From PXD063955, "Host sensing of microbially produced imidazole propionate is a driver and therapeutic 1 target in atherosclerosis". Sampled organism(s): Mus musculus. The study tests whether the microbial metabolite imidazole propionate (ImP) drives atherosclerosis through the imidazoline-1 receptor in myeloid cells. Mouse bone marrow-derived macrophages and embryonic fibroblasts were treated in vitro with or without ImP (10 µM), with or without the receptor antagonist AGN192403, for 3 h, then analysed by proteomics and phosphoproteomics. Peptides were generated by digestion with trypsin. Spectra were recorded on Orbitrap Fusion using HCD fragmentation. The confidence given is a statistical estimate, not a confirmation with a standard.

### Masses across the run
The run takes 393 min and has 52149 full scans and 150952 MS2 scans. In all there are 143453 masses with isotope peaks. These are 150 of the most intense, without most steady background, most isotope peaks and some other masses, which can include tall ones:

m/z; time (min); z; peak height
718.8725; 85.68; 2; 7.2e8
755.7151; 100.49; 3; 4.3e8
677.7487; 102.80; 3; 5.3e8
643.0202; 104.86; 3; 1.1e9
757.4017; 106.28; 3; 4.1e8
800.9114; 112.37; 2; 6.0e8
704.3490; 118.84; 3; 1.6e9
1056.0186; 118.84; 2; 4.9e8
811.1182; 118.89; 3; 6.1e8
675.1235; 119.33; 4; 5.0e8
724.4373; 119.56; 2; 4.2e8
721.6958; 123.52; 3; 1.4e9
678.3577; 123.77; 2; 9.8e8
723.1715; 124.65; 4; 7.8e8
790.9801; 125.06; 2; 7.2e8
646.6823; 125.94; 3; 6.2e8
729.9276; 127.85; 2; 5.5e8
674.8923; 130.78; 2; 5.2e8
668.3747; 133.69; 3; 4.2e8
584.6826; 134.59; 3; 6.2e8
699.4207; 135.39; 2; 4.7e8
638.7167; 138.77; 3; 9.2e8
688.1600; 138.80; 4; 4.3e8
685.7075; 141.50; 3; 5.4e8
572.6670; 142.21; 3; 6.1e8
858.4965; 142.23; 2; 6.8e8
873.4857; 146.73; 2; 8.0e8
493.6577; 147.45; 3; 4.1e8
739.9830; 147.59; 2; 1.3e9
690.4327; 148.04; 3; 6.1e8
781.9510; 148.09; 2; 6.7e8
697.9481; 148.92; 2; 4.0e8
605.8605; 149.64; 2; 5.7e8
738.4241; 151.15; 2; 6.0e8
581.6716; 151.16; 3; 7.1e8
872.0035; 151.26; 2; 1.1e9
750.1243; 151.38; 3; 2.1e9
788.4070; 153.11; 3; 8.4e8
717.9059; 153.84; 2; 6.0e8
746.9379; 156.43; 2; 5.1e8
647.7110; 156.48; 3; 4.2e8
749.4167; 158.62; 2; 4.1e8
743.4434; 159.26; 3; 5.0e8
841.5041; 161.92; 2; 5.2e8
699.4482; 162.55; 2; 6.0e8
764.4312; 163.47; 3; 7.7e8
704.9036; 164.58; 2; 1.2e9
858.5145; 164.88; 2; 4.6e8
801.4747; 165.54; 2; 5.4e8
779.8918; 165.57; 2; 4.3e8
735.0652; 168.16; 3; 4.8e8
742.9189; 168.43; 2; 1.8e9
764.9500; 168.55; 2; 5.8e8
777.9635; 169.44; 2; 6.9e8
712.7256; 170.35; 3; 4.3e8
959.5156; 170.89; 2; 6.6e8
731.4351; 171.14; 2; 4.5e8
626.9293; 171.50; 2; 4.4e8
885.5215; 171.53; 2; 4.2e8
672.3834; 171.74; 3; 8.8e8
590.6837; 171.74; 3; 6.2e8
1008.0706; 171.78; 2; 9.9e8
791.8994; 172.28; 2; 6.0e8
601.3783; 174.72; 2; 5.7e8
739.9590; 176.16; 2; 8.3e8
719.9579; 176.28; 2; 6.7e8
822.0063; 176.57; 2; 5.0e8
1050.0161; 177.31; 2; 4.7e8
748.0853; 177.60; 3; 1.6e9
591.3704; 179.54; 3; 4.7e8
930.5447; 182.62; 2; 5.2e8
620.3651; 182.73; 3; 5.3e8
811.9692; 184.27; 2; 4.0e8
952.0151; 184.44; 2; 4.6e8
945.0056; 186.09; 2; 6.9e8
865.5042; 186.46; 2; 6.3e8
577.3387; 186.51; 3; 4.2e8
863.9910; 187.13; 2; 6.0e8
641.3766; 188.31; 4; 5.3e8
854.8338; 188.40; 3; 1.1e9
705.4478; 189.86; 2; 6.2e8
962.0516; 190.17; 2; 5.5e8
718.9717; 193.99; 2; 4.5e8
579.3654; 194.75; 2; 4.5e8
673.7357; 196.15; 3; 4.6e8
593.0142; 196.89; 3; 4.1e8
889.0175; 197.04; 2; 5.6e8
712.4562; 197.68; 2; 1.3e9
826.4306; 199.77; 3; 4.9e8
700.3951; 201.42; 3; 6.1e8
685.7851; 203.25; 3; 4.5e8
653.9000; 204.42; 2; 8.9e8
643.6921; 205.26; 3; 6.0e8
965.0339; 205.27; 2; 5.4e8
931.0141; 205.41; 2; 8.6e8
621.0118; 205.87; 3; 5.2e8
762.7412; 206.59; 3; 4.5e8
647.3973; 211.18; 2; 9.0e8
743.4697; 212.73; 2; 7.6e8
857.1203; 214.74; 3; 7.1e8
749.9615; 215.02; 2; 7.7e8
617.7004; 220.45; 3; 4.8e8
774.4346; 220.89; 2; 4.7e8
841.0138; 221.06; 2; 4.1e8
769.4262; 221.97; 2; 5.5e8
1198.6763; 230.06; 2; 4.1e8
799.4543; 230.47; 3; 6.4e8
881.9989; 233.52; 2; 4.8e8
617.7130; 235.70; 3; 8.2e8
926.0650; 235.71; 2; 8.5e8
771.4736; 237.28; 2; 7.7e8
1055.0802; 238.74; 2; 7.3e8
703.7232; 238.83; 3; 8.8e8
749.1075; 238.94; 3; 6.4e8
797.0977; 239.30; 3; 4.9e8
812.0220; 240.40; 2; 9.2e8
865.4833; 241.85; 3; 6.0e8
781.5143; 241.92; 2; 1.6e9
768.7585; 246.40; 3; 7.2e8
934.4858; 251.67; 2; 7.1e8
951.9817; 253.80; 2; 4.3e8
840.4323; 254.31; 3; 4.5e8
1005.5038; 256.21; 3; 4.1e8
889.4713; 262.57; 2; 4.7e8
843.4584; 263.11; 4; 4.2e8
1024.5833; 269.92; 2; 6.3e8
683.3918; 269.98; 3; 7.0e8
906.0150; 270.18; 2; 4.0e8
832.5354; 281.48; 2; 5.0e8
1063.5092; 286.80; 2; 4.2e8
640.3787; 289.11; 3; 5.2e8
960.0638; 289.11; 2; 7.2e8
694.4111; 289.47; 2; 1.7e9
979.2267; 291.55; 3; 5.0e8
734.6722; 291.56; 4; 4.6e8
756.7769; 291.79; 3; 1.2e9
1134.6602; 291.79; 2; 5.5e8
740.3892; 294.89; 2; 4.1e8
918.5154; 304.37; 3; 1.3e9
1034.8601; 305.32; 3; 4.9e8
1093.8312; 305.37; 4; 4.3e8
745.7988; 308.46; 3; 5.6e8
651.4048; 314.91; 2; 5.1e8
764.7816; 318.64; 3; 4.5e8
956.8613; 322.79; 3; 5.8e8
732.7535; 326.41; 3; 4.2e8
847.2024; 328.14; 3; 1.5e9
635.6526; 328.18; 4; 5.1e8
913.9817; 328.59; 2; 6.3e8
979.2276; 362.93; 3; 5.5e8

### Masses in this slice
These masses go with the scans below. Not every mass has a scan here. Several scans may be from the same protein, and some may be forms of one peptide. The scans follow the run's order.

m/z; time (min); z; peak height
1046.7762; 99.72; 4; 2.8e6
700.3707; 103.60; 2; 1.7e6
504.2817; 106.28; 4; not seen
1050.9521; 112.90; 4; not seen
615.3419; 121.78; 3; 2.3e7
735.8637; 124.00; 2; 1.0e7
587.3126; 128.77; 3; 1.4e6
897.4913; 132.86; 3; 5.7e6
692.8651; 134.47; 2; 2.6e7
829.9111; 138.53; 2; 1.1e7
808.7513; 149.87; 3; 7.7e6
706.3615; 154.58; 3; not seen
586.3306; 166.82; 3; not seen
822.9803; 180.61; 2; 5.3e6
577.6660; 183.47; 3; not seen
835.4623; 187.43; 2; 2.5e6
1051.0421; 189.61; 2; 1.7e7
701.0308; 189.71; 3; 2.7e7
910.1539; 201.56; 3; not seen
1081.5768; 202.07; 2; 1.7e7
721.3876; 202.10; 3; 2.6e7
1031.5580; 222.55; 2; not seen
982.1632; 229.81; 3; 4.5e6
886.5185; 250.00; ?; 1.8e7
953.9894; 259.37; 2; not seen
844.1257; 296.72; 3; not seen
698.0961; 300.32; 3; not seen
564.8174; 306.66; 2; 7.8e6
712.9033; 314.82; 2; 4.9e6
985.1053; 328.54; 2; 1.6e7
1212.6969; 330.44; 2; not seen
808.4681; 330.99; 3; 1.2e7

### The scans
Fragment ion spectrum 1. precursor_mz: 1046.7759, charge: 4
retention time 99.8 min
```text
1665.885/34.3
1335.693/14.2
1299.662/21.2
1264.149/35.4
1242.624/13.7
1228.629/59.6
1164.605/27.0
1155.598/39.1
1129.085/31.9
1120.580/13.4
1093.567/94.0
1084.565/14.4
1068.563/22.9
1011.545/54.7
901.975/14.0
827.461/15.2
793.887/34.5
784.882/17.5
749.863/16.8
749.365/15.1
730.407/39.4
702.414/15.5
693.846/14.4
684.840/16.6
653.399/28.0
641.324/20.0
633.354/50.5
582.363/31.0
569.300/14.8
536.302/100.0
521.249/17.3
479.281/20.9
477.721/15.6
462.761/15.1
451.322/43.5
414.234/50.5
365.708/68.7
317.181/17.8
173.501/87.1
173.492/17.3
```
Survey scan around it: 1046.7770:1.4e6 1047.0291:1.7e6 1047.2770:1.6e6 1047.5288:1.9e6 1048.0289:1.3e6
Interpreted peaks: [(451.322, "y1 +K[TMTpro]"), (582.363, "y2 +M"), (653.399, "y3 +A"), (1665.885, "y14"), (901.975, "y15++ +H"), (1093.567, "y19++"), (1129.085, "y20++ +A"), (1164.605, "y21++ +A"), (1228.629, "y23++ +GA"), (1264.149, "y24++ +A"), (479.281, "b2 +[TMTpro]-SS"), (536.302, "b3 +G"), (633.354, "b4 +P"), (730.407, "b5 +P"), (827.461, "b6 +P"), (1011.545, "b8 +PS"), (1068.563, "b9 +G"), (1155.598, "b10 +S"), (1242.624, "b11 +S"), (1299.662, "b12 +G"), (1084.565, "y19-H2O++"), (1120.580, "y20-NH3++"), (702.414, "a5"), (521.249, "PASQH internal")]
Candidate sequences:
1. [TMTpro]-SSGPPPPSGSSGSEAAAGAAAPASQHPATGTGAVQTEAMK[TMTpro], 99%

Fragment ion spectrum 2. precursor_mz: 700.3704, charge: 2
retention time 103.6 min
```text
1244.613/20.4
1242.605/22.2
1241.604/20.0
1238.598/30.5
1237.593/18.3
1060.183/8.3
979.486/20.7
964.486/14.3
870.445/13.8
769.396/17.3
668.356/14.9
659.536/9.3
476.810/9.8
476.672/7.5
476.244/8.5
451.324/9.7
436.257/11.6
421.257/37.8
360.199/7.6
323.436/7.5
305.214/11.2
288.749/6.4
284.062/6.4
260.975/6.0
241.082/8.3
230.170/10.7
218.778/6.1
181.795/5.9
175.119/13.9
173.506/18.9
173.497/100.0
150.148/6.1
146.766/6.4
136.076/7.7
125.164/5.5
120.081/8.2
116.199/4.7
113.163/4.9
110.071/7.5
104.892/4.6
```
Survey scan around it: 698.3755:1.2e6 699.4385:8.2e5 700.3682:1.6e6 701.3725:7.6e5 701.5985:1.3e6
Interpreted peaks: [(175.119, "y1 +R"), (421.257, "y3 +FV"), (964.486, "y8"), (436.257, "b1 +[TMTpro]-M"), (979.486, "b6"), (120.081, "imm. F"), (305.214, "cleaved tag")]
Candidate sequences:
1. [TMTpro]-MVQNSDFVR, 30%

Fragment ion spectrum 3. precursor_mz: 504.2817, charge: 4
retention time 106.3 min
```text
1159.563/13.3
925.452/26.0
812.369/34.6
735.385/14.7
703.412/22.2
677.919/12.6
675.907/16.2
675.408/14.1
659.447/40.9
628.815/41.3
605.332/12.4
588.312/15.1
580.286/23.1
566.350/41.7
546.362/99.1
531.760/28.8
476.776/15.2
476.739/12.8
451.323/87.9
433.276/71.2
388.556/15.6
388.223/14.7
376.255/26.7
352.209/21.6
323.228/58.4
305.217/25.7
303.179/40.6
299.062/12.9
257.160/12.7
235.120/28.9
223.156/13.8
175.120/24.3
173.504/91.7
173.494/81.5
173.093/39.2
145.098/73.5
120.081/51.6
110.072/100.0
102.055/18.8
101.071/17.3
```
Interpreted peaks: [(175.120, "y1 +R"), (303.179, "y3 +GA"), (812.369, "y8"), (925.452, "y9 +L"), (531.760, "y10++ +H"), (1159.563, "y11 +P"), (580.286, "y11++"), (628.815, "y12++ +P"), (433.276, "b1 +[TMTpro]-Q"), (546.362, "b2 +L"), (659.447, "b3 +I"), (101.071, "imm. Q"), (102.055, "imm. E"), (110.072, "imm. H"), (305.217, "cleaved tag")]
Candidate sequences:
1. [TMTpro]-QLIVPPHLAHGEN[Deamidated]GAR, 95%

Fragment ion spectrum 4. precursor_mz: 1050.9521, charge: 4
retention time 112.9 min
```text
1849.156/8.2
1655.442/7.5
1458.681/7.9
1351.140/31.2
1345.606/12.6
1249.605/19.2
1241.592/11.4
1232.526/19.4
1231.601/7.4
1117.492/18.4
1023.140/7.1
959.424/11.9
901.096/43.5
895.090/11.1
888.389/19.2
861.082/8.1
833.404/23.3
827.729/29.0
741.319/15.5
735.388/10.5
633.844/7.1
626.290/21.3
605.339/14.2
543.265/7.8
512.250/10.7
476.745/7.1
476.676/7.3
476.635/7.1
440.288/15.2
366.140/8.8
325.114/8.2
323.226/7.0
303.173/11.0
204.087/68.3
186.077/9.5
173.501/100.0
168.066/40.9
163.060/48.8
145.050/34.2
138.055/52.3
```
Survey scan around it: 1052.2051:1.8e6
Interpreted peaks: [(512.250, "y4"), (626.290, "y5 +N"), (741.319, "y6 +D"), (888.389, "y7 +F"), (959.424, "y8 +A"), (1117.492, "y10 +GT"), (1232.526, "y11 +D"), (1345.606, "y12 +L"), (1458.681, "y13 +L"), (605.339, "b2 +[TMTpro]-YH"), (303.173, "b2++"), (633.844, "b8++"), (440.288, "a1"), (138.055, "HexNAc fragment oxonium"), (168.066, "HexNAc-2H2O oxonium"), (186.077, "HexNAc-H2O oxonium"), (204.087, "HexNAc oxonium"), (366.140, "HexHexNAc oxonium"), (833.404, "Y0+++"), (901.096, "Y1+++"), (1249.605, "Y0++"), (1351.140, "Y1++")]
Candidate sequences:
1. [TMTpro]-YHYN[Glycan:HexNAc2Hex8]GTLLDGTAFDNSYSR, 90%

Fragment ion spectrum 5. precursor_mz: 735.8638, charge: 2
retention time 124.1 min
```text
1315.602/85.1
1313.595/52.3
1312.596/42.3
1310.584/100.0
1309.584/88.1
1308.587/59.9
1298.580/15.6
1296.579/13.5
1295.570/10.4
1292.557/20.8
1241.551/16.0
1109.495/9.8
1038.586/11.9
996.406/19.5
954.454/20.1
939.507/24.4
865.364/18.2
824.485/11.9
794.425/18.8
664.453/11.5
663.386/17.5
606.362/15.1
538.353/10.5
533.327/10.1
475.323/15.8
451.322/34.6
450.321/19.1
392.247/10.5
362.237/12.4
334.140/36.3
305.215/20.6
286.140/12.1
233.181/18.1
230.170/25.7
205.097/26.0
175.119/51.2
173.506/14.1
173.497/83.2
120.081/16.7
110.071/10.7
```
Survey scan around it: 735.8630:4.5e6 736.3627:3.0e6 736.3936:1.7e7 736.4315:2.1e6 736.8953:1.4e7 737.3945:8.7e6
Interpreted peaks: [(175.119, "y1 +R"), (865.364, "y7"), (996.406, "y8 +M"), (1109.495, "y9 +L"), (362.237, "b1 +[TMTpro]-G"), (475.323, "b2 +L"), (606.362, "b3 +M"), (663.386, "b4 +G"), (794.425, "b5 +M"), (954.454, "b6 +C[Carbamidomethyl]"), (305.215, "cleaved tag")]
Candidate sequences:
1. [TMTpro]-GLMGMC[Carbamidomethyl]VNER, 99%

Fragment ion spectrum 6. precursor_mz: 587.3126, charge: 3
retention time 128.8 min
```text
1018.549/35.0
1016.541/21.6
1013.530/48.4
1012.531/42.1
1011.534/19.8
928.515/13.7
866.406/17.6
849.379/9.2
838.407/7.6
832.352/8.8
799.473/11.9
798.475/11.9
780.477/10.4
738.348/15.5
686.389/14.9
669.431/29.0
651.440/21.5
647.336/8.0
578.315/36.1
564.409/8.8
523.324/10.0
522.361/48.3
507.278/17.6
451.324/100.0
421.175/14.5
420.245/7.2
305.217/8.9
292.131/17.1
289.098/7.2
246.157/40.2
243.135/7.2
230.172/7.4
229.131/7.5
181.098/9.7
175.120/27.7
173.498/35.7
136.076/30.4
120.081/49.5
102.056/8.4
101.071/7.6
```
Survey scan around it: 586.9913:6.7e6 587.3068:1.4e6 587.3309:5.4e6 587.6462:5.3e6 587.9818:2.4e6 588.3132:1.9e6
Interpreted peaks: [(451.324, "y1 +K[TMTpro]"), (522.361, "y2 +A"), (669.431, "y3 +F"), (798.475, "y4 +E"), (292.131, "b2 +YQ"), (421.175, "b3 +E"), (849.379, "b7"), (832.352, "b7-NH3"), (101.071, "imm. Q"), (102.056, "imm. E"), (120.081, "imm. F"), (136.076, "imm. Y"), (305.217, "cleaved tag"), (799.473, "y4 13C")]
Candidate sequences:
1. YQEVTNNLEFAK[TMTpro], 99%

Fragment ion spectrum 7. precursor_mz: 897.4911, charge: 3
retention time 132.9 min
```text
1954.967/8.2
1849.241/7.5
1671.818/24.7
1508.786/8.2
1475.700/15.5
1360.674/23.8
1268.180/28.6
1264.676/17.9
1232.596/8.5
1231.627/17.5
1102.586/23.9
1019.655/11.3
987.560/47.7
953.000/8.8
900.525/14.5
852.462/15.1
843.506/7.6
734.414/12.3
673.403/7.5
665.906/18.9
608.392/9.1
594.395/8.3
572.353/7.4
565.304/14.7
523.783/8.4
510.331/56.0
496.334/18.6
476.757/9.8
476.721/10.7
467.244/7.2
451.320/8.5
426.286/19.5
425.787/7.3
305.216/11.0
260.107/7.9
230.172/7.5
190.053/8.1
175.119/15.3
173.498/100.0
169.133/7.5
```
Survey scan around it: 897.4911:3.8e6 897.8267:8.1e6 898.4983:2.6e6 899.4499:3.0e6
Interpreted peaks: [(175.119, "y1 +R"), (572.353, "y5"), (673.403, "y6 +T"), (843.506, "y8 +GL"), (900.525, "y9 +G"), (987.560, "y10 +S"), (1102.586, "y11 +D"), (1231.627, "y12 +E"), (1360.674, "y13 +E"), (1475.700, "y14 +D"), (1671.818, "y16 +PV"), (426.286, "b3++ +[TMTpro]-K[TMTpro]GG"), (1019.655, "b5 +PA"), (510.331, "b5++"), (608.392, "b7++ +PV"), (665.906, "b8++ +D"), (852.462, "b11++ +EED"), (953.000, "b14++ +SGG"), (305.216, "cleaved tag")]
Candidate sequences:
1. [TMTpro]-K[TMTpro]GGPAPVDEEDSGGLTVQGLR, 99%

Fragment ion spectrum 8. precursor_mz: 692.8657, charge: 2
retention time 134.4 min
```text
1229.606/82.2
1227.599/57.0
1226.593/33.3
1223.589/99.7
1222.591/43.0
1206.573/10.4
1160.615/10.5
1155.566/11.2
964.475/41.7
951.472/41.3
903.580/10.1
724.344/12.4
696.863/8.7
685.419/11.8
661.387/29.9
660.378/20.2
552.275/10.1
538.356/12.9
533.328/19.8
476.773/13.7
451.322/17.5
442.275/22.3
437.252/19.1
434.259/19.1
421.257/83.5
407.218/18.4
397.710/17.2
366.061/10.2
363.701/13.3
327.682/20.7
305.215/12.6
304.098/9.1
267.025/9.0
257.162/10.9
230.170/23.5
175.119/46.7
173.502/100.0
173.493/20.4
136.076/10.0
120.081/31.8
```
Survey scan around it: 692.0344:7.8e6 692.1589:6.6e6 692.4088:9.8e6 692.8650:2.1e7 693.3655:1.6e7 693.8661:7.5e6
Interpreted peaks: [(175.119, "y1 +R"), (421.257, "y3 +FV"), (724.344, "y6 +MGD"), (951.472, "y8 +VQ"), (434.259, "b1 +[TMTpro]-E"), (533.328, "b2 +V"), (661.387, "b3 +Q"), (964.475, "b6 +MGD"), (257.162, "y2-NH3"), (304.098, "MGD internal"), (120.081, "imm. F"), (305.215, "cleaved tag")]
Candidate sequences:
1. [TMTpro]-EVQMGDFVR, 99%

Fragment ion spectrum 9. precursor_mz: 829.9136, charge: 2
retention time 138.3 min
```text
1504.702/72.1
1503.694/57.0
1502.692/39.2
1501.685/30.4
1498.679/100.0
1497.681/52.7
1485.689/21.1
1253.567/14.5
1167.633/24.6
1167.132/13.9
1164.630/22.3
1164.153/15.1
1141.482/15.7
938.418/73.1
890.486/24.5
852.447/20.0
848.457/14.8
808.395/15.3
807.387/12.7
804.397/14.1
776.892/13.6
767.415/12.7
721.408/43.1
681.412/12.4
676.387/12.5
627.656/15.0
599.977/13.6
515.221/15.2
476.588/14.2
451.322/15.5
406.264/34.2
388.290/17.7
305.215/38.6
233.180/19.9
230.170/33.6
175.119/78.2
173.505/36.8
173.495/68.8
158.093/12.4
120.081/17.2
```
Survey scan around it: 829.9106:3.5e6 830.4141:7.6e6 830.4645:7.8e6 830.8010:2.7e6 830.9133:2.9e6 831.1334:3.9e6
Interpreted peaks: [(175.119, "y1 +R"), (807.387, "y6"), (938.418, "y7 +M"), (1253.567, "y10 +ISD"), (406.264, "b1 +[TMTpro]-T"), (721.408, "b4 +ISD"), (852.447, "b5 +M"), (158.093, "y1-NH3"), (515.221, "y4-NH3"), (120.081, "imm. F"), (305.215, "cleaved tag")]
Candidate sequences:
1. [TMTpro]-TISDMFQNQDR, 90%

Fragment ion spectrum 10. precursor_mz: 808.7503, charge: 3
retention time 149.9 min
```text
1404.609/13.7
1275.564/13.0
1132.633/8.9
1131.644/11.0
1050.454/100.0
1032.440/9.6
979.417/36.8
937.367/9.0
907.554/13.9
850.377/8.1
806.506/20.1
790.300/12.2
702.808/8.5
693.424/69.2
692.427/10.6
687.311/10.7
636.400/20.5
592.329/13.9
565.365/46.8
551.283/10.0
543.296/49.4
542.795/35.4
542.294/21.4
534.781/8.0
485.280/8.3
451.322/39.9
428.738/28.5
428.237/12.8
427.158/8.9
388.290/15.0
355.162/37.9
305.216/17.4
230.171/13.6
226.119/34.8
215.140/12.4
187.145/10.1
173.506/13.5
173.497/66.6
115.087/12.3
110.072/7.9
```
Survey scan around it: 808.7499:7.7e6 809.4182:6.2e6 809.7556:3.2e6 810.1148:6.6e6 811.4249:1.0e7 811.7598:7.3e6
Interpreted peaks: [(451.322, "y1 +K[TMTpro]"), (565.365, "y2 +N"), (636.400, "y3 +A"), (693.424, "y4 +G"), (806.506, "y5 +L"), (907.554, "y6 +T"), (687.311, "b6"), (850.377, "b7 +Y"), (979.417, "b8 +E"), (1050.454, "b9 +A"), (1275.564, "b11 +PQ"), (1404.609, "b12 +E"), (702.808, "b12++"), (1032.440, "b9-H2O"), (187.145, "IT-CO internal"), (215.140, "IT internal"), (226.119, "PQ internal"), (355.162, "PQE internal"), (427.158, "SSHD internal"), (110.072, "imm. H"), (305.216, "cleaved tag")]
Candidate sequences:
1. LFSSHDYEAPQEITLGANK[TMTpro], 99%

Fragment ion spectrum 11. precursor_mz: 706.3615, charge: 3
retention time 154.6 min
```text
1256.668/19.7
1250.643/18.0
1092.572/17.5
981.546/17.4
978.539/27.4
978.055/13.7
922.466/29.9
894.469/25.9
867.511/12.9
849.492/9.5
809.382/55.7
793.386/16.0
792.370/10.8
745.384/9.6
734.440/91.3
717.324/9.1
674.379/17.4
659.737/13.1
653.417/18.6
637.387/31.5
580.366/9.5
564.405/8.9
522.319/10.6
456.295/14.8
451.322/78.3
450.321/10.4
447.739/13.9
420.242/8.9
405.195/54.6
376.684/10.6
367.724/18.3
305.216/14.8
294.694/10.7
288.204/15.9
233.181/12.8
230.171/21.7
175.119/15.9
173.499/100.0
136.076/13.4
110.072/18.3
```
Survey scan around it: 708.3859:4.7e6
Interpreted peaks: [(451.322, "y1 +K[TMTpro]"), (580.366, "y2 +E"), (637.387, "y3 +G"), (734.440, "y4 +P"), (367.724, "y4++"), (894.469, "y5 +C[Carbamidomethyl]"), (447.739, "y5++"), (809.382, "b5"), (922.466, "b6 +L"), (1092.572, "b8 +LG"), (745.384, "b5-CH4SO"), (305.216, "cleaved tag")]
Candidate sequences:
1. [TMTpro]-GM[Oxidation]DQGLLGMC[Carbamidomethyl]PGEK[TMTpro], 99%

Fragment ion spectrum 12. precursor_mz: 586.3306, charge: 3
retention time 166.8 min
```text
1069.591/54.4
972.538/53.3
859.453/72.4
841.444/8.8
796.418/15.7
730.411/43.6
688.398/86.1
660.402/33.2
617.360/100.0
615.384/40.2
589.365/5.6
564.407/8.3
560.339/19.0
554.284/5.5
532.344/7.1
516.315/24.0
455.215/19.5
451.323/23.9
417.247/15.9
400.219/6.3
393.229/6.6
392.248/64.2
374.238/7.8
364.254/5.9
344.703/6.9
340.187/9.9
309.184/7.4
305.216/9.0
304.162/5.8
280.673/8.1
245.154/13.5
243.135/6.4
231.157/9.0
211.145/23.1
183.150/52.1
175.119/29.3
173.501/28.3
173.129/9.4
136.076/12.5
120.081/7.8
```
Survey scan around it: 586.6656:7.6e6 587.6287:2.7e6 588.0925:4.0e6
Interpreted peaks: [(175.119, "y1 +R"), (304.162, "y2 +E"), (417.247, "y3 +I"), (516.315, "y4 +V"), (615.384, "y5 +V"), (730.411, "y6 +D"), (859.453, "y7 +E"), (972.538, "y8 +L"), (1069.591, "y9 +P"), (392.248, "b1 +[TMTpro]-S"), (560.339, "b3 +PA"), (617.360, "b4 +G"), (688.398, "b5 +A"), (400.219, "y3-NH3"), (841.444, "y7-H2O"), (364.254, "a1"), (532.344, "a3"), (589.365, "a4"), (660.402, "a5"), (183.150, "PL-CO internal"), (211.145, "PL internal"), (243.135, "LE internal"), (340.187, "PLE internal"), (455.215, "PLED internal"), (554.284, "PLEDV internal"), (305.216, "cleaved tag")]
Candidate sequences:
1. [TMTpro]-SPAGAPLEDVVIER, 99%

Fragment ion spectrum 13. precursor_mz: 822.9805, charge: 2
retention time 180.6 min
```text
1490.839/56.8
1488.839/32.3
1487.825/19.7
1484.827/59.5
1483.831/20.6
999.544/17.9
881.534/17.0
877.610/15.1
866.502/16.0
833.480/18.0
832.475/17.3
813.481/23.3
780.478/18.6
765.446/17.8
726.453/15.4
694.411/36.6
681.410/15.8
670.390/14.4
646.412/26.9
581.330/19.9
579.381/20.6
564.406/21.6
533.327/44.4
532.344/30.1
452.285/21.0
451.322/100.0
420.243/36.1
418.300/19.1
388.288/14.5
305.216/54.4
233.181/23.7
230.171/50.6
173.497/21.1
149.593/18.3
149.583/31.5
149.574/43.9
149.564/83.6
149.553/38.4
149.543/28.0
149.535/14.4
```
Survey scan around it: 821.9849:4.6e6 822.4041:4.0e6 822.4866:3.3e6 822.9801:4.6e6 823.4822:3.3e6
Interpreted peaks: [(451.322, "y1 +K[TMTpro]"), (579.381, "y2 +Q"), (726.453, "y3 +F"), (813.481, "y4 +S"), (999.544, "y6 +GE"), (420.243, "b1 +[TMTpro]-D"), (533.327, "b2 +L"), (646.412, "b3 +L"), (832.475, "b5 +GE"), (305.216, "cleaved tag"), (833.480, "b5 13C")]
Candidate sequences:
1. [TMTpro]-DLLGESFQK[TMTpro], 99%

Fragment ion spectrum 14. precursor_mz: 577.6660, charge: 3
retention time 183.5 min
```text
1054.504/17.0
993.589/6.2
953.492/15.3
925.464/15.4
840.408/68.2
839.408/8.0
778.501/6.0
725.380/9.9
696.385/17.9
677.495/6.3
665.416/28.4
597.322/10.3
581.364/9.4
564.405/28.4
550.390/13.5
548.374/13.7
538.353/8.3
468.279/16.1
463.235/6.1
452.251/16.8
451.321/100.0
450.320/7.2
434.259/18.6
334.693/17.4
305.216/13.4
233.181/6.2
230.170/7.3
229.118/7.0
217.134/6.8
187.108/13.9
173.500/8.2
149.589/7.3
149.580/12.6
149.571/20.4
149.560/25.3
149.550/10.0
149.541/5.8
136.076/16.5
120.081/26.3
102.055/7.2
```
Interpreted peaks: [(451.321, "y1 +K[TMTpro]"), (564.405, "y2 +L"), (677.495, "y3 +L"), (468.279, "b1 +[TMTpro]-Y"), (581.364, "b2 +L"), (696.385, "b3 +D"), (925.464, "b5 +ND"), (1054.504, "b6 +E"), (102.055, "imm. E"), (136.076, "imm. Y"), (305.216, "cleaved tag")]
Candidate sequences:
1. [TMTpro]-YLDNDELLK[TMTpro], 99%

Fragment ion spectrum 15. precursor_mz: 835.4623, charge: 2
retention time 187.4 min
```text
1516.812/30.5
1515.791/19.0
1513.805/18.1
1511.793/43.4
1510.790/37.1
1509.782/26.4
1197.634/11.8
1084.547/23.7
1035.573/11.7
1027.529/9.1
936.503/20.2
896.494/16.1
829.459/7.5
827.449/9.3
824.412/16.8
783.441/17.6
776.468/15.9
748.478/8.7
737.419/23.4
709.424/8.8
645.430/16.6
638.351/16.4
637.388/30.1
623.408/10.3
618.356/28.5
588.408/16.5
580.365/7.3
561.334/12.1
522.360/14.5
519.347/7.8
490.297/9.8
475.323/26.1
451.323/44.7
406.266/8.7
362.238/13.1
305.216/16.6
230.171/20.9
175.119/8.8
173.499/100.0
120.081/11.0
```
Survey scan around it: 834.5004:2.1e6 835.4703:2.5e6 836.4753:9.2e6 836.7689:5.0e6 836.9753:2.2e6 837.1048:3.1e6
Relative to scan 11, the neutral mass is about 447.15 Da lighter. The peaks in common include scan 11's y1, y2 and y3. Moved by the same mass: that scan's b5 to 362.238 (b1 here), b6 to 475.323 (b2 here), b8 to 645.430 (b4 here).
Interpreted peaks: [(451.323, "y1 +K[TMTpro]"), (580.365, "y2 +E"), (637.388, "y3 +G"), (362.238, "b1 +[TMTpro]-G"), (475.323, "b2 +L"), (588.408, "b3 +L"), (645.430, "b4 +G"), (776.468, "b5 +M"), (936.503, "b6 +C[Carbamidomethyl]"), (748.478, "a5"), (305.216, "cleaved tag")]
Candidate sequences:
1. [TMTpro]-GLLGMC[Carbamidomethyl]PGEK[TMTpro], 99%

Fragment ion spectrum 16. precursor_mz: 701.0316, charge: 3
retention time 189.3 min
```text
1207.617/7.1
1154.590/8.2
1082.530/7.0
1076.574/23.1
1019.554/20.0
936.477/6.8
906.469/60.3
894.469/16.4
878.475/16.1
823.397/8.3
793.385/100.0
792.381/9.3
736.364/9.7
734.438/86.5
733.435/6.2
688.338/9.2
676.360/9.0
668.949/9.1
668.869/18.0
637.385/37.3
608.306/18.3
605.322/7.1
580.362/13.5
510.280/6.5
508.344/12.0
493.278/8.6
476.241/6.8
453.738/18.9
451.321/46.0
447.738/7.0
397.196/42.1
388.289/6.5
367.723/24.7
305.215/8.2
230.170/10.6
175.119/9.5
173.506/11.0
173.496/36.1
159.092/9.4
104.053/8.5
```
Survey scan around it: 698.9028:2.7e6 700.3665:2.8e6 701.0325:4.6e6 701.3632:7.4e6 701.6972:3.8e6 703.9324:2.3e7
Against scan 11, the neutral mass is about 15.99 Da lighter. The peaks in common include scan 11's y1, y2, y3, y4, y4++, y5 and y5++. Moved by the same mass: scan 11's b5 to 793.385, b6 to 906.469, b8 to 1076.574.
Interpreted peaks: [(451.321, "y1 +K[TMTpro]"), (580.362, "y2 +E"), (637.385, "y3 +G"), (734.438, "y4 +P"), (367.723, "y4++"), (894.469, "y5 +C[Carbamidomethyl]"), (447.738, "y5++"), (1082.530, "y7 +GM"), (493.278, "b2 +[TMTpro]-GM"), (608.306, "b3 +D"), (736.364, "b4 +Q"), (793.385, "b5 +G"), (906.469, "b6 +L"), (1019.554, "b7 +L"), (1076.574, "b8 +G"), (1207.617, "b9 +M"), (878.475, "a6"), (104.053, "imm. M"), (305.215, "cleaved tag")]
Candidate sequences:
1. [TMTpro]-GMDQGLLGMC[Carbamidomethyl]PGEK[TMTpro], 99%

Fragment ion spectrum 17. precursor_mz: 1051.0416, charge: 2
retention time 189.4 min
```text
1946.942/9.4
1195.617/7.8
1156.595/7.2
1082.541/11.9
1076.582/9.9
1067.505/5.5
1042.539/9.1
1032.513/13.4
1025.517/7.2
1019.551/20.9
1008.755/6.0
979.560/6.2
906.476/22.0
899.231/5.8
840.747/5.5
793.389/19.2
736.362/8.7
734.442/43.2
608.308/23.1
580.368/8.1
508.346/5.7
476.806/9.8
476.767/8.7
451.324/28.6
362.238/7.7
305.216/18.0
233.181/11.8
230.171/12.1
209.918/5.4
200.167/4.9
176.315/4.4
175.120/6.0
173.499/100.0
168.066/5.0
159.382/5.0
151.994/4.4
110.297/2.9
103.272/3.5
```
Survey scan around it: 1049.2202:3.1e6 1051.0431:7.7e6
The same neutral mass as scan 16, in a different charge state and at about the same time. The peaks in common include that scan's b5, b6, b7, b8, y1, y2, y4 and y7.
Interpreted peaks: [(451.324, "y1 +K[TMTpro]"), (580.368, "y2 +E"), (734.442, "y4 +PG"), (1025.517, "y6 +MC[Carbamidomethyl]"), (1082.541, "y7 +G"), (1195.617, "y8 +L"), (362.238, "b1 +[TMTpro]-G"), (608.308, "b3 +MD"), (736.362, "b4 +Q"), (793.389, "b5 +G"), (906.476, "b6 +L"), (1019.551, "b7 +L"), (1076.582, "b8 +G"), (1042.539, "prec-NH3++"), (305.216, "cleaved tag")]
Candidate sequences:
1. [TMTpro]-GMDQGLLGMC[Carbamidomethyl]PGEK[TMTpro], 99%

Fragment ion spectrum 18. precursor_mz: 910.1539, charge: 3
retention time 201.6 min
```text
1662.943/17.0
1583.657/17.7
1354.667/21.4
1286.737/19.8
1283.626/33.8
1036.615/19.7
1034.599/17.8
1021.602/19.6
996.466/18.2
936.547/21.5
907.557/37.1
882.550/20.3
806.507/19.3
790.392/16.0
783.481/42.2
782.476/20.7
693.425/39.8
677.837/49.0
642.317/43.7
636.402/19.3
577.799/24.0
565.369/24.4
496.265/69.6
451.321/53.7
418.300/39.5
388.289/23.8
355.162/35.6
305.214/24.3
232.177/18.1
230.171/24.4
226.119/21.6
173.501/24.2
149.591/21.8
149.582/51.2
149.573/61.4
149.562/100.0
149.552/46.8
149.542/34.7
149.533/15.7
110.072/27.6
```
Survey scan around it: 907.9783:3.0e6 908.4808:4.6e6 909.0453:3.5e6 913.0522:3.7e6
Against scan 10, the neutral mass is about 304.21 Da heavier. The peaks in common include that scan's y1, y3, y4, y5 and y6. Moved by the same mass: scan 10's b8 to 1283.626, b9 to 1354.667.
Interpreted peaks: [(451.321, "y1 +K[TMTpro]"), (636.402, "y3 +AN"), (693.425, "y4 +G"), (806.507, "y5 +L"), (907.557, "y6 +T"), (418.300, "b1 +[TMTpro]-L"), (565.369, "b2 +F"), (496.265, "b6++"), (577.799, "b7++ +Y"), (1283.626, "b8 +E"), (642.317, "b8++"), (1354.667, "b9 +A"), (677.837, "b9++"), (790.392, "b11++ +PQ"), (226.119, "PQ internal"), (355.162, "PQE internal"), (110.072, "imm. H"), (305.214, "cleaved tag")]
Candidate sequences:
1. [TMTpro]-LFSSHDYEAPQEITLGANK[TMTpro], 99%

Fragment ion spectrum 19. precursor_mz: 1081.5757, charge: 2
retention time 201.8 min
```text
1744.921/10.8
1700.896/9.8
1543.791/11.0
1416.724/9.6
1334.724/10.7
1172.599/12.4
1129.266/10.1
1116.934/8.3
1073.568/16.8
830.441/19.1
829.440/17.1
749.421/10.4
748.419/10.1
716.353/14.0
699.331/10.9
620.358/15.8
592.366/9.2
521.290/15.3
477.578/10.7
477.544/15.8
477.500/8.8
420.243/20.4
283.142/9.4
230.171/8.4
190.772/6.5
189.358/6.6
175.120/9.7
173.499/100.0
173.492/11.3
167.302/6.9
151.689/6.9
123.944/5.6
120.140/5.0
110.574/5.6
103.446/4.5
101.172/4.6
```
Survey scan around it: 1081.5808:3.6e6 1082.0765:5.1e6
Interpreted peaks: [(175.120, "y1 +R"), (716.353, "y6"), (829.440, "y7 +L"), (420.243, "b1 +[TMTpro]-D"), (521.290, "b2 +T"), (620.358, "b3 +V"), (748.419, "b4 +Q"), (699.331, "y6-NH3"), (592.366, "a3"), (283.142, "PQG internal")]
Candidate sequences:
1. [TMTpro]-DTVQLETLELPQGC[Carbamidomethyl]VR, 99%

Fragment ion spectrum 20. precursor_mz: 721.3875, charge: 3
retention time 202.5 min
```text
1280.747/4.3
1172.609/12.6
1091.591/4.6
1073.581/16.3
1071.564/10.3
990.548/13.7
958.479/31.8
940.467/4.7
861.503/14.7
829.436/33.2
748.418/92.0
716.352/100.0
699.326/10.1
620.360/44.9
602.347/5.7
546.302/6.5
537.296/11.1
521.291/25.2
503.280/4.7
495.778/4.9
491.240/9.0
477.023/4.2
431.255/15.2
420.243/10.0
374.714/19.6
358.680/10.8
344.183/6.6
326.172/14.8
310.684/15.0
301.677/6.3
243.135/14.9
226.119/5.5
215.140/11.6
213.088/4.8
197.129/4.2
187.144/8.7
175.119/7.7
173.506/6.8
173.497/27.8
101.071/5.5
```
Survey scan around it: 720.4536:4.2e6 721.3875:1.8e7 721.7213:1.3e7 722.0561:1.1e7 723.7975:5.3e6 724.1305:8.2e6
The same neutral mass as scan 19, in a different charge state. Shared peaks include that scan's b1, b2, b3, b4, y1, y6 and y7.
Interpreted peaks: [(175.119, "y1 +R"), (491.240, "y4 +GC[Carbamidomethyl]V"), (716.352, "y6 +PQ"), (358.680, "y6++"), (829.436, "y7 +L"), (958.479, "y8 +E"), (1071.564, "y9 +L"), (1172.609, "y10 +T"), (420.243, "b1 +[TMTpro]-D"), (521.291, "b2 +T"), (620.360, "b3 +V"), (748.418, "b4 +Q"), (861.503, "b5 +L"), (990.548, "b6 +E"), (1091.591, "b7 +T"), (699.326, "y6-NH3"), (940.467, "y8-H2O"), (503.280, "b2-H2O"), (602.347, "b3-H2O"), (1073.581, "b7-H2O"), (187.144, "TL-CO internal"), (197.129, "TL-H2O internal"), (215.140, "TL internal"), (226.119, "PQ internal"), (243.135, "LE internal"), (326.172, "LET-H2O internal"), (344.183, "LET internal"), (101.071, "imm. Q")]
Candidate sequences:
1. [TMTpro]-DTVQLETLELPQGC[Carbamidomethyl]VR, 99%

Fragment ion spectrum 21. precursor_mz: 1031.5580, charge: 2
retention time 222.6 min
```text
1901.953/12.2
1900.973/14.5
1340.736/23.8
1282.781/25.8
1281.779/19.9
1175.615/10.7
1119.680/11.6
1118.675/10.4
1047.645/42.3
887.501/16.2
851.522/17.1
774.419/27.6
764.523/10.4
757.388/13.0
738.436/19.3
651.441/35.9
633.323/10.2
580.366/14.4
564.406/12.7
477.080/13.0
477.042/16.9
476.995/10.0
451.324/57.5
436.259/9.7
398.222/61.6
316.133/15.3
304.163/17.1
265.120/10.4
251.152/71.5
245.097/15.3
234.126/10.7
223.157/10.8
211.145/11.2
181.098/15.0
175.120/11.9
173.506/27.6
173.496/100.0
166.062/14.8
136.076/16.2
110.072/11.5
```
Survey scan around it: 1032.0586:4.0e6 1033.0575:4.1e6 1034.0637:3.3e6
Interpreted peaks: [(175.120, "y1 +R"), (304.163, "y2 +E"), (774.419, "y6"), (887.501, "y7 +L"), (1340.736, "y11"), (1175.615, "b8"), (757.388, "y6-NH3"), (136.076, "imm. Y")]
Candidate sequences:
1. [TMTpro]-GC[Carbamidomethyl]ISPQVELPPYLER, 90%

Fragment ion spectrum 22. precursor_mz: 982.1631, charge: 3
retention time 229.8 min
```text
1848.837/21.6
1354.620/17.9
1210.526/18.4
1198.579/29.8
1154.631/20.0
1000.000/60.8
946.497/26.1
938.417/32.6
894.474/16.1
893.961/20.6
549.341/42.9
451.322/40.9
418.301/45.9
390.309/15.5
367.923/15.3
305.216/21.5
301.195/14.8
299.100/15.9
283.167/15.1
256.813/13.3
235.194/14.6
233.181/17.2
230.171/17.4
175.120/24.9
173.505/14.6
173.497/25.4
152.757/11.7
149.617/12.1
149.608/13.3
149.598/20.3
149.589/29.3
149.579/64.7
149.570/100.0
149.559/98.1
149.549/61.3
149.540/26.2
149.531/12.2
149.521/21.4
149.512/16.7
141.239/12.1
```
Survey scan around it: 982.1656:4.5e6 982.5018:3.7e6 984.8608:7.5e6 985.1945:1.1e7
Interpreted peaks: [(175.120, "y1 +R"), (938.417, "y7"), (1354.620, "y11"), (893.961, "y12++ +K[TMTpro]"), (1000.000, "y14++ +PD"), (1198.579, "y18++"), (418.301, "b1 +[TMTpro]-L"), (549.341, "b2 +M"), (946.497, "b6"), (390.309, "a1"), (305.216, "cleaved tag")]
Candidate sequences:
1. [TMTpro]-LMPGQDPDK[TMTpro]TISDMFQNQDR, 90%

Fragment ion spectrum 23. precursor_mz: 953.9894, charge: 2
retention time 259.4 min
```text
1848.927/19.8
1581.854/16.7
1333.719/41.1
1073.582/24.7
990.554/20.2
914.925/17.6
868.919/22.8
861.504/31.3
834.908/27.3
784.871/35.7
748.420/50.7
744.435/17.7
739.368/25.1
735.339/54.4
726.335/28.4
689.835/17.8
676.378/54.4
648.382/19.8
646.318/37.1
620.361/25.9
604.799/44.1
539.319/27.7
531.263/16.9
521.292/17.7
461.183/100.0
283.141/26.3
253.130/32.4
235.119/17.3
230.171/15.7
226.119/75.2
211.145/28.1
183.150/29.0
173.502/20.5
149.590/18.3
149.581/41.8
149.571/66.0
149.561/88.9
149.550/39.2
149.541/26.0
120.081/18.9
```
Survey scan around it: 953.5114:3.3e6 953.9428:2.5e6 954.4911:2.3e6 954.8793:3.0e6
Compared with scan 19, this peptide measures about 255.17 Da lighter. Shared peaks include that scan's b2, b3 and b4. Moved by the same mass: scan 19's y6 to 461.183 (y4 here).
Interpreted peaks: [(461.183, "y4"), (521.292, "b2 +[TMTpro]-DT"), (620.361, "b3 +V"), (748.420, "b4 +Q"), (861.504, "b5 +L"), (990.554, "b6 +E"), (1333.719, "b9 +TLE"), (1073.582, "b7-H2O"), (283.141, "PQG internal")]
Candidate sequences:
1. [TMTpro]-DTVQLETLELPQGC[Carbamidomethyl], 99%

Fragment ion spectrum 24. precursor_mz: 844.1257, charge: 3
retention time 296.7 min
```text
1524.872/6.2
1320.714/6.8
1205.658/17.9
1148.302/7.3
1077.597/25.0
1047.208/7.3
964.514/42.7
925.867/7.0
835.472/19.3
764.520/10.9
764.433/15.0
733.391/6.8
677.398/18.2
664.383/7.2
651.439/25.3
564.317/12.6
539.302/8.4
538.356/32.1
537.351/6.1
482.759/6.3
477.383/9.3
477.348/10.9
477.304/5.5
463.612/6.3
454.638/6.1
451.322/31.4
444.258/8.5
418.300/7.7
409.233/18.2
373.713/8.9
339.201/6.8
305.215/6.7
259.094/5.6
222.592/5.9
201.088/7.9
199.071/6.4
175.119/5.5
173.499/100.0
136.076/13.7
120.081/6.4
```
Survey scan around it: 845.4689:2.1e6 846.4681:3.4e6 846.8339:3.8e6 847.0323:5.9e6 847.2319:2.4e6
Interpreted peaks: [(451.322, "y1 +K[TMTpro]"), (538.356, "y2 +S"), (651.439, "y3 +L"), (764.520, "y4 +I"), (564.317, "b2 +[TMTpro]-MQ"), (677.398, "b3 +L"), (764.433, "b4 +S"), (835.472, "b5 +A"), (964.514, "b6 +E"), (1077.597, "b7 +L"), (1205.658, "b8 +Q"), (201.088, "AE internal"), (259.094, "EE internal"), (305.215, "cleaved tag")]
Candidate sequences:
1. [TMTpro]-MQLSAELQSDTEEILSK[TMTpro], 99%

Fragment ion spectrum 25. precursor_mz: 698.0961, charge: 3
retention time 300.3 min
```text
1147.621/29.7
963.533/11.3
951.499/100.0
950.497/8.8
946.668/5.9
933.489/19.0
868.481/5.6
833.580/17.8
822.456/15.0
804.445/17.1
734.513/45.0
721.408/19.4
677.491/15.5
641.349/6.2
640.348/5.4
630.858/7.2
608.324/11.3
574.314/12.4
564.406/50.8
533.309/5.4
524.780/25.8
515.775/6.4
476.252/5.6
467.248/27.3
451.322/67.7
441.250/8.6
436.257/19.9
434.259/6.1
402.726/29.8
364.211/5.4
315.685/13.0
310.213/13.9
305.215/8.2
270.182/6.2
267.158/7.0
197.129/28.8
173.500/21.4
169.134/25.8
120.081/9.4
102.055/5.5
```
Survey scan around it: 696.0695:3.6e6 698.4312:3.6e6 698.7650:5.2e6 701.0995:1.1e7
Interpreted peaks: [(451.322, "y1 +K[TMTpro]"), (564.406, "y2 +L"), (677.491, "y3 +L"), (436.257, "b1 +[TMTpro]-M"), (533.309, "b2 +P"), (120.081, "imm. F"), (305.215, "cleaved tag")]
Candidate sequences:
1. [TMTpro]-MPPPPGFSTVVLLK[TMTpro] selected as M+1, 80%

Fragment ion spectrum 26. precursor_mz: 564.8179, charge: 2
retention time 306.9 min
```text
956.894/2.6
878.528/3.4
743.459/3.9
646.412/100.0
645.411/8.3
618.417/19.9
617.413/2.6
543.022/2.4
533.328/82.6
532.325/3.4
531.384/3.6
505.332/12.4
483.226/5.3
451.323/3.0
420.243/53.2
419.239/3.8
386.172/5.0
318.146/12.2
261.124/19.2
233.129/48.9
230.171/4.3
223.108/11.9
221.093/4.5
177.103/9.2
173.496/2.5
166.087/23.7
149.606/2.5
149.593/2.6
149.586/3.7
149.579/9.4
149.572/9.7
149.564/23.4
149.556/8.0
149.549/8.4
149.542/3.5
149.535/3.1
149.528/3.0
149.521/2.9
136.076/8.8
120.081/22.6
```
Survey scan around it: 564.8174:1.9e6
Interpreted peaks: [(166.087, "y1 +F"), (223.108, "y2 +G"), (386.172, "y3 +Y"), (483.226, "y4 +P"), (420.243, "b1 +[TMTpro]-D"), (533.328, "b2 +L"), (646.412, "b3 +L"), (743.459, "b4 +P"), (505.332, "a2"), (618.417, "a3"), (221.093, "YG internal"), (233.129, "PY-CO internal"), (261.124, "PY internal"), (318.146, "PYG internal"), (120.081, "imm. F"), (136.076, "imm. Y")]
Candidate sequences:
1. [TMTpro]-DLLPYGF, 99%

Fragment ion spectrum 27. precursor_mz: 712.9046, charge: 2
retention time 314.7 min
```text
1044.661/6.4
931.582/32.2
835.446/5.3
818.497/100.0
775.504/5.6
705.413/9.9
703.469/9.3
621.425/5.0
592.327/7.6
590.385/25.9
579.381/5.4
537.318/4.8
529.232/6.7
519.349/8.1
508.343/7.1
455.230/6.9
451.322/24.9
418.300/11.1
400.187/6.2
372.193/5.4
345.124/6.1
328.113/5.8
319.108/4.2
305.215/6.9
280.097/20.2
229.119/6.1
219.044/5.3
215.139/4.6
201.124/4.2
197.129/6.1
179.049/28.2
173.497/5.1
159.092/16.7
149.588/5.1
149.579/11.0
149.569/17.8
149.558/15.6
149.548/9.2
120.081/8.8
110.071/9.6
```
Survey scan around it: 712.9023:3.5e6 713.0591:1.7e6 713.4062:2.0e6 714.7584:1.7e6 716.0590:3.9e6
Interpreted peaks: [(179.049, "y1 +C[Carbamidomethyl]"), (280.097, "y2 +T"), (418.300, "b1 +[TMTpro]-L"), (519.349, "b2 +T"), (590.385, "b3 +A"), (703.469, "b4 +I"), (818.497, "b5 +D"), (931.582, "b6 +I"), (1044.661, "b7 +L"), (197.129, "LT-H2O internal"), (201.124, "ID-CO internal"), (215.139, "LT internal"), (229.119, "ID internal"), (305.215, "cleaved tag")]
Candidate sequences:
1. [TMTpro]-LTAIDILTTC[Carbamidomethyl], 99%

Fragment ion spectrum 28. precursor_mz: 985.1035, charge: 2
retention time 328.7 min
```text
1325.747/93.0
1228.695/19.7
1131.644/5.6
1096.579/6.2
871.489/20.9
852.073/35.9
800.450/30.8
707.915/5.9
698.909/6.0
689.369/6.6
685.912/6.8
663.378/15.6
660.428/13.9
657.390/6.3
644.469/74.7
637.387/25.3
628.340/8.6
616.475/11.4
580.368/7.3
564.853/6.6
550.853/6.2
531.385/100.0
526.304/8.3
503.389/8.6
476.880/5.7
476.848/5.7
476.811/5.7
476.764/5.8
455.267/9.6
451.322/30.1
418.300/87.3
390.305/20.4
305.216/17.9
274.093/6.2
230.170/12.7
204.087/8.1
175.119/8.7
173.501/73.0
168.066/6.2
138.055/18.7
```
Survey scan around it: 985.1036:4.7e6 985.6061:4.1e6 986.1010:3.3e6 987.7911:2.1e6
Interpreted peaks: [(451.322, "y1 +K[TMTpro]"), (580.368, "y2 +E"), (637.387, "y3 +G"), (800.450, "y4 +Y"), (871.489, "y5 +A"), (1131.644, "y7 +FL"), (1228.695, "y8 +P"), (1325.747, "y9 +P"), (663.378, "y9++"), (418.300, "b1 +[TMTpro]-I"), (531.385, "b2 +I"), (644.469, "b3 +I"), (390.305, "a1"), (503.389, "a2"), (616.475, "a3"), (455.267, "IPPF internal"), (526.304, "PPFLA internal"), (689.369, "PPFLAY internal"), (305.216, "cleaved tag")]
Candidate sequences:
1. [TMTpro]-IIIPPFLAYGEK[TMTpro], 99%

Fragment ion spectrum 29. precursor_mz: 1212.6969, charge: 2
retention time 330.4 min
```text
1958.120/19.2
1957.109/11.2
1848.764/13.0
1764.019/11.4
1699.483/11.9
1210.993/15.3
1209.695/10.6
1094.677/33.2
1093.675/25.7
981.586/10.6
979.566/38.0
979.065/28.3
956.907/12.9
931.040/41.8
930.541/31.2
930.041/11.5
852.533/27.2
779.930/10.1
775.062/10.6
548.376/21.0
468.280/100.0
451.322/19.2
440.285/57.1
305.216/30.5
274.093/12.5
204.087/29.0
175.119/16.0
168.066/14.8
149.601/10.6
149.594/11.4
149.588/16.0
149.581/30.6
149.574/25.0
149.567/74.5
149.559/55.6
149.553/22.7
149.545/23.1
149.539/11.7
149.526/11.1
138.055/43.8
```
Interpreted peaks: [(175.119, "y1 +R"), (852.533, "y8"), (981.586, "y9 +Q[Deamidated]"), (1094.677, "y10 +L"), (1209.695, "y11 +D"), (930.541, "y17++"), (1957.109, "y18 +P"), (979.065, "y18++"), (468.280, "b1 +[TMTpro]-Y"), (440.285, "a1"), (305.216, "cleaved tag"), (931.040, "y17++ 13C"), (979.566, "y18++ 13C"), (1958.120, "y18 13C")]
Candidate sequences:
1. [TMTpro]-YPPPTELLDLQ[Deamidated]PLPVSALR, 80%

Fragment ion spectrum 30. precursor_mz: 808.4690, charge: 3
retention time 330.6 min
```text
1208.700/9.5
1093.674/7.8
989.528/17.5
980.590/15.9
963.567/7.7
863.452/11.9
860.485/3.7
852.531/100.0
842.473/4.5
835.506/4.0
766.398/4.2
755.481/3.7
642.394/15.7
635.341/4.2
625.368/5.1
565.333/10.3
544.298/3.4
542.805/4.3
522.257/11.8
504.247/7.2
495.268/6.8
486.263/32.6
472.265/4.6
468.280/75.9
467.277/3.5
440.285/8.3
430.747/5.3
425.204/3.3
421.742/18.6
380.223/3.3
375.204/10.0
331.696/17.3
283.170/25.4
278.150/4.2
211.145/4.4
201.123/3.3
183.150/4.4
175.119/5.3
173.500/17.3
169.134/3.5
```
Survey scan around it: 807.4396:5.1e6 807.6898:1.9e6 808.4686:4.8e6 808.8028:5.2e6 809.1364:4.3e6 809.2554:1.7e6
Interpreted peaks: [(175.119, "y1 +R"), (642.394, "y6"), (755.481, "y7 +L"), (852.531, "y8 +P"), (980.590, "y9 +Q"), (1093.674, "y10 +L"), (1208.700, "y11 +D"), (468.280, "b1 +[TMTpro]-Y"), (565.333, "b2 +P"), (860.485, "b5 +PPT"), (989.528, "b6 +E"), (625.368, "y6-NH3"), (835.506, "y8-NH3"), (963.567, "y9-NH3"), (842.473, "b5-H2O"), (440.285, "a1"), (183.150, "PL-CO internal"), (211.145, "PL internal"), (425.204, "PPTE internal"), (522.257, "PPPTE internal"), (635.341, "PPPTEL internal")]
Candidate sequences:
1. [TMTpro]-YPPPTELLDLQPLPVSALR, 99%

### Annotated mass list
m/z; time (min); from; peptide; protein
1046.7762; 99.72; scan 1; [TMTpro]-SSGPPPPSGSSGSEAAAGAAAPASQHPATGTGAVQTEAMK[TMTpro]; Caprin1
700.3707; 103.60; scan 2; [TMTpro]-MVQNSDFVR (only a guess); Fkbp10, if the peptide is right
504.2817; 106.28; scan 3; [TMTpro]-QLIVPPHLAHGEN[Deamidated]GAR; Fkbp10
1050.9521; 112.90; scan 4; [TMTpro]-YHYN[Glycan:HexNAc2Hex8]GTLLDGTAFDNSYSR; Fkbp10
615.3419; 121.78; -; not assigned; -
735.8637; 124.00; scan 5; [TMTpro]-GLMGMC[Carbamidomethyl]VNER; Fkbp10
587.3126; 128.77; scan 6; YQEVTNNLEFAK[TMTpro]; Caprin1
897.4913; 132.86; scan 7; [TMTpro]-K[TMTpro]GGPAPVDEEDSGGLTVQGLR; Znf598
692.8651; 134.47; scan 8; [TMTpro]-EVQMGDFVR; Fkbp10
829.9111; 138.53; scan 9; [TMTpro]-TISDMFQNQDR; Fkbp10
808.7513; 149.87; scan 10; LFSSHDYEAPQEITLGANK[TMTpro]; Fkbp10
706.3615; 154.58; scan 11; [TMTpro]-GM[Oxidation]DQGLLGMC[Carbamidomethyl]PGEK[TMTpro]; Fkbp10
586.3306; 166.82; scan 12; [TMTpro]-SPAGAPLEDVVIER; Fkbp10
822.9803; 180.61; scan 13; [TMTpro]-DLLGESFQK[TMTpro]; Znf598
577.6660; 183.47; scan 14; [TMTpro]-YLDNDELLK[TMTpro]; Znf598
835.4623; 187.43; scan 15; [TMTpro]-GLLGMC[Carbamidomethyl]PGEK[TMTpro]; Fkbp10
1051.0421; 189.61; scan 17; [TMTpro]-GMDQGLLGMC[Carbamidomethyl]PGEK[TMTpro]; Fkbp10
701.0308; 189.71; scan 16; [TMTpro]-GMDQGLLGMC[Carbamidomethyl]PGEK[TMTpro]; Fkbp10
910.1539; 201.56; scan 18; [TMTpro]-LFSSHDYEAPQEITLGANK[TMTpro]; Fkbp10
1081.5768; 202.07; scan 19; [TMTpro]-DTVQLETLELPQGC[Carbamidomethyl]VR; Fkbp10
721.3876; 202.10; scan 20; [TMTpro]-DTVQLETLELPQGC[Carbamidomethyl]VR; Fkbp10
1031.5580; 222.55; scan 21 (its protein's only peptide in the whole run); [TMTpro]-GC[Carbamidomethyl]ISPQVELPPYLER; Wdtc1 (rests on one peptide)
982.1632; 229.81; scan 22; [TMTpro]-LMPGQDPDK[TMTpro]TISDMFQNQDR; Fkbp10
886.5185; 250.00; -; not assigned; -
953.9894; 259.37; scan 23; [TMTpro]-DTVQLETLELPQGC[Carbamidomethyl]; Fkbp10
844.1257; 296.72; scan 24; [TMTpro]-MQLSAELQSDTEEILSK[TMTpro]; Snrnp200
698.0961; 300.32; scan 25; [TMTpro]-MPPPPGFSTVVLLK[TMTpro] selected as M+1 (uncertain); Znf598, if the peptide is right
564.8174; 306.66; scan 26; [TMTpro]-DLLPYGF; Snrnp200
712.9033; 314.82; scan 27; [TMTpro]-LTAIDILTTC[Carbamidomethyl]; Snrnp200
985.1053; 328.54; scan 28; [TMTpro]-IIIPPFLAYGEK[TMTpro]; Fkbp10
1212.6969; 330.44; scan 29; [TMTpro]-YPPPTELLDLQ[Deamidated]PLPVSALR (uncertain); Snrnp200, if the peptide is right
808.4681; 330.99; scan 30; [TMTpro]-YPPPTELLDLQPLPVSALR; Snrnp200

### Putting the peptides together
- Scans 1 and 6: 2 peptides of Caprin-1 (Caprin1, Q60865). These scans cover residues 14-53 and 97-108 of its 707 residues.
- Scans 3, 4, 5, 8, 9, 10, 11, 12, 15, 16, 17, 18, 19, 20, 22, 23 and 28: 13 peptides of Peptidyl-prolyl cis-trans isomerase FKBP10 (Fkbp10, Q61576). These scans cover residues 34-47, 57-65, 104-113, 178-196, 212-225, 228-239, 265-280, 415-433, 452-467 and 536-555 of its 581 residues. Scan 2 may belong here too.
- Scans 7, 13 and 14: 3 peptides of E3 ubiquitin-protein ligase ZNF598 (Znf598, Q80YR4). These scans cover residues 194-202, 539-559 and 805-813 of its 908 residues. Scan 25 may belong here too.
- Scans 24, 26, 27 and 30: 4 peptides of U5 small nuclear ribonucleoprotein 200 kDa helicase (Snrnp200, Q6P4T2). These scans cover residues 776-782, 1295-1313, 1571-1580 and 1902-1918 of its 2136 residues. Scan 29 may belong here too.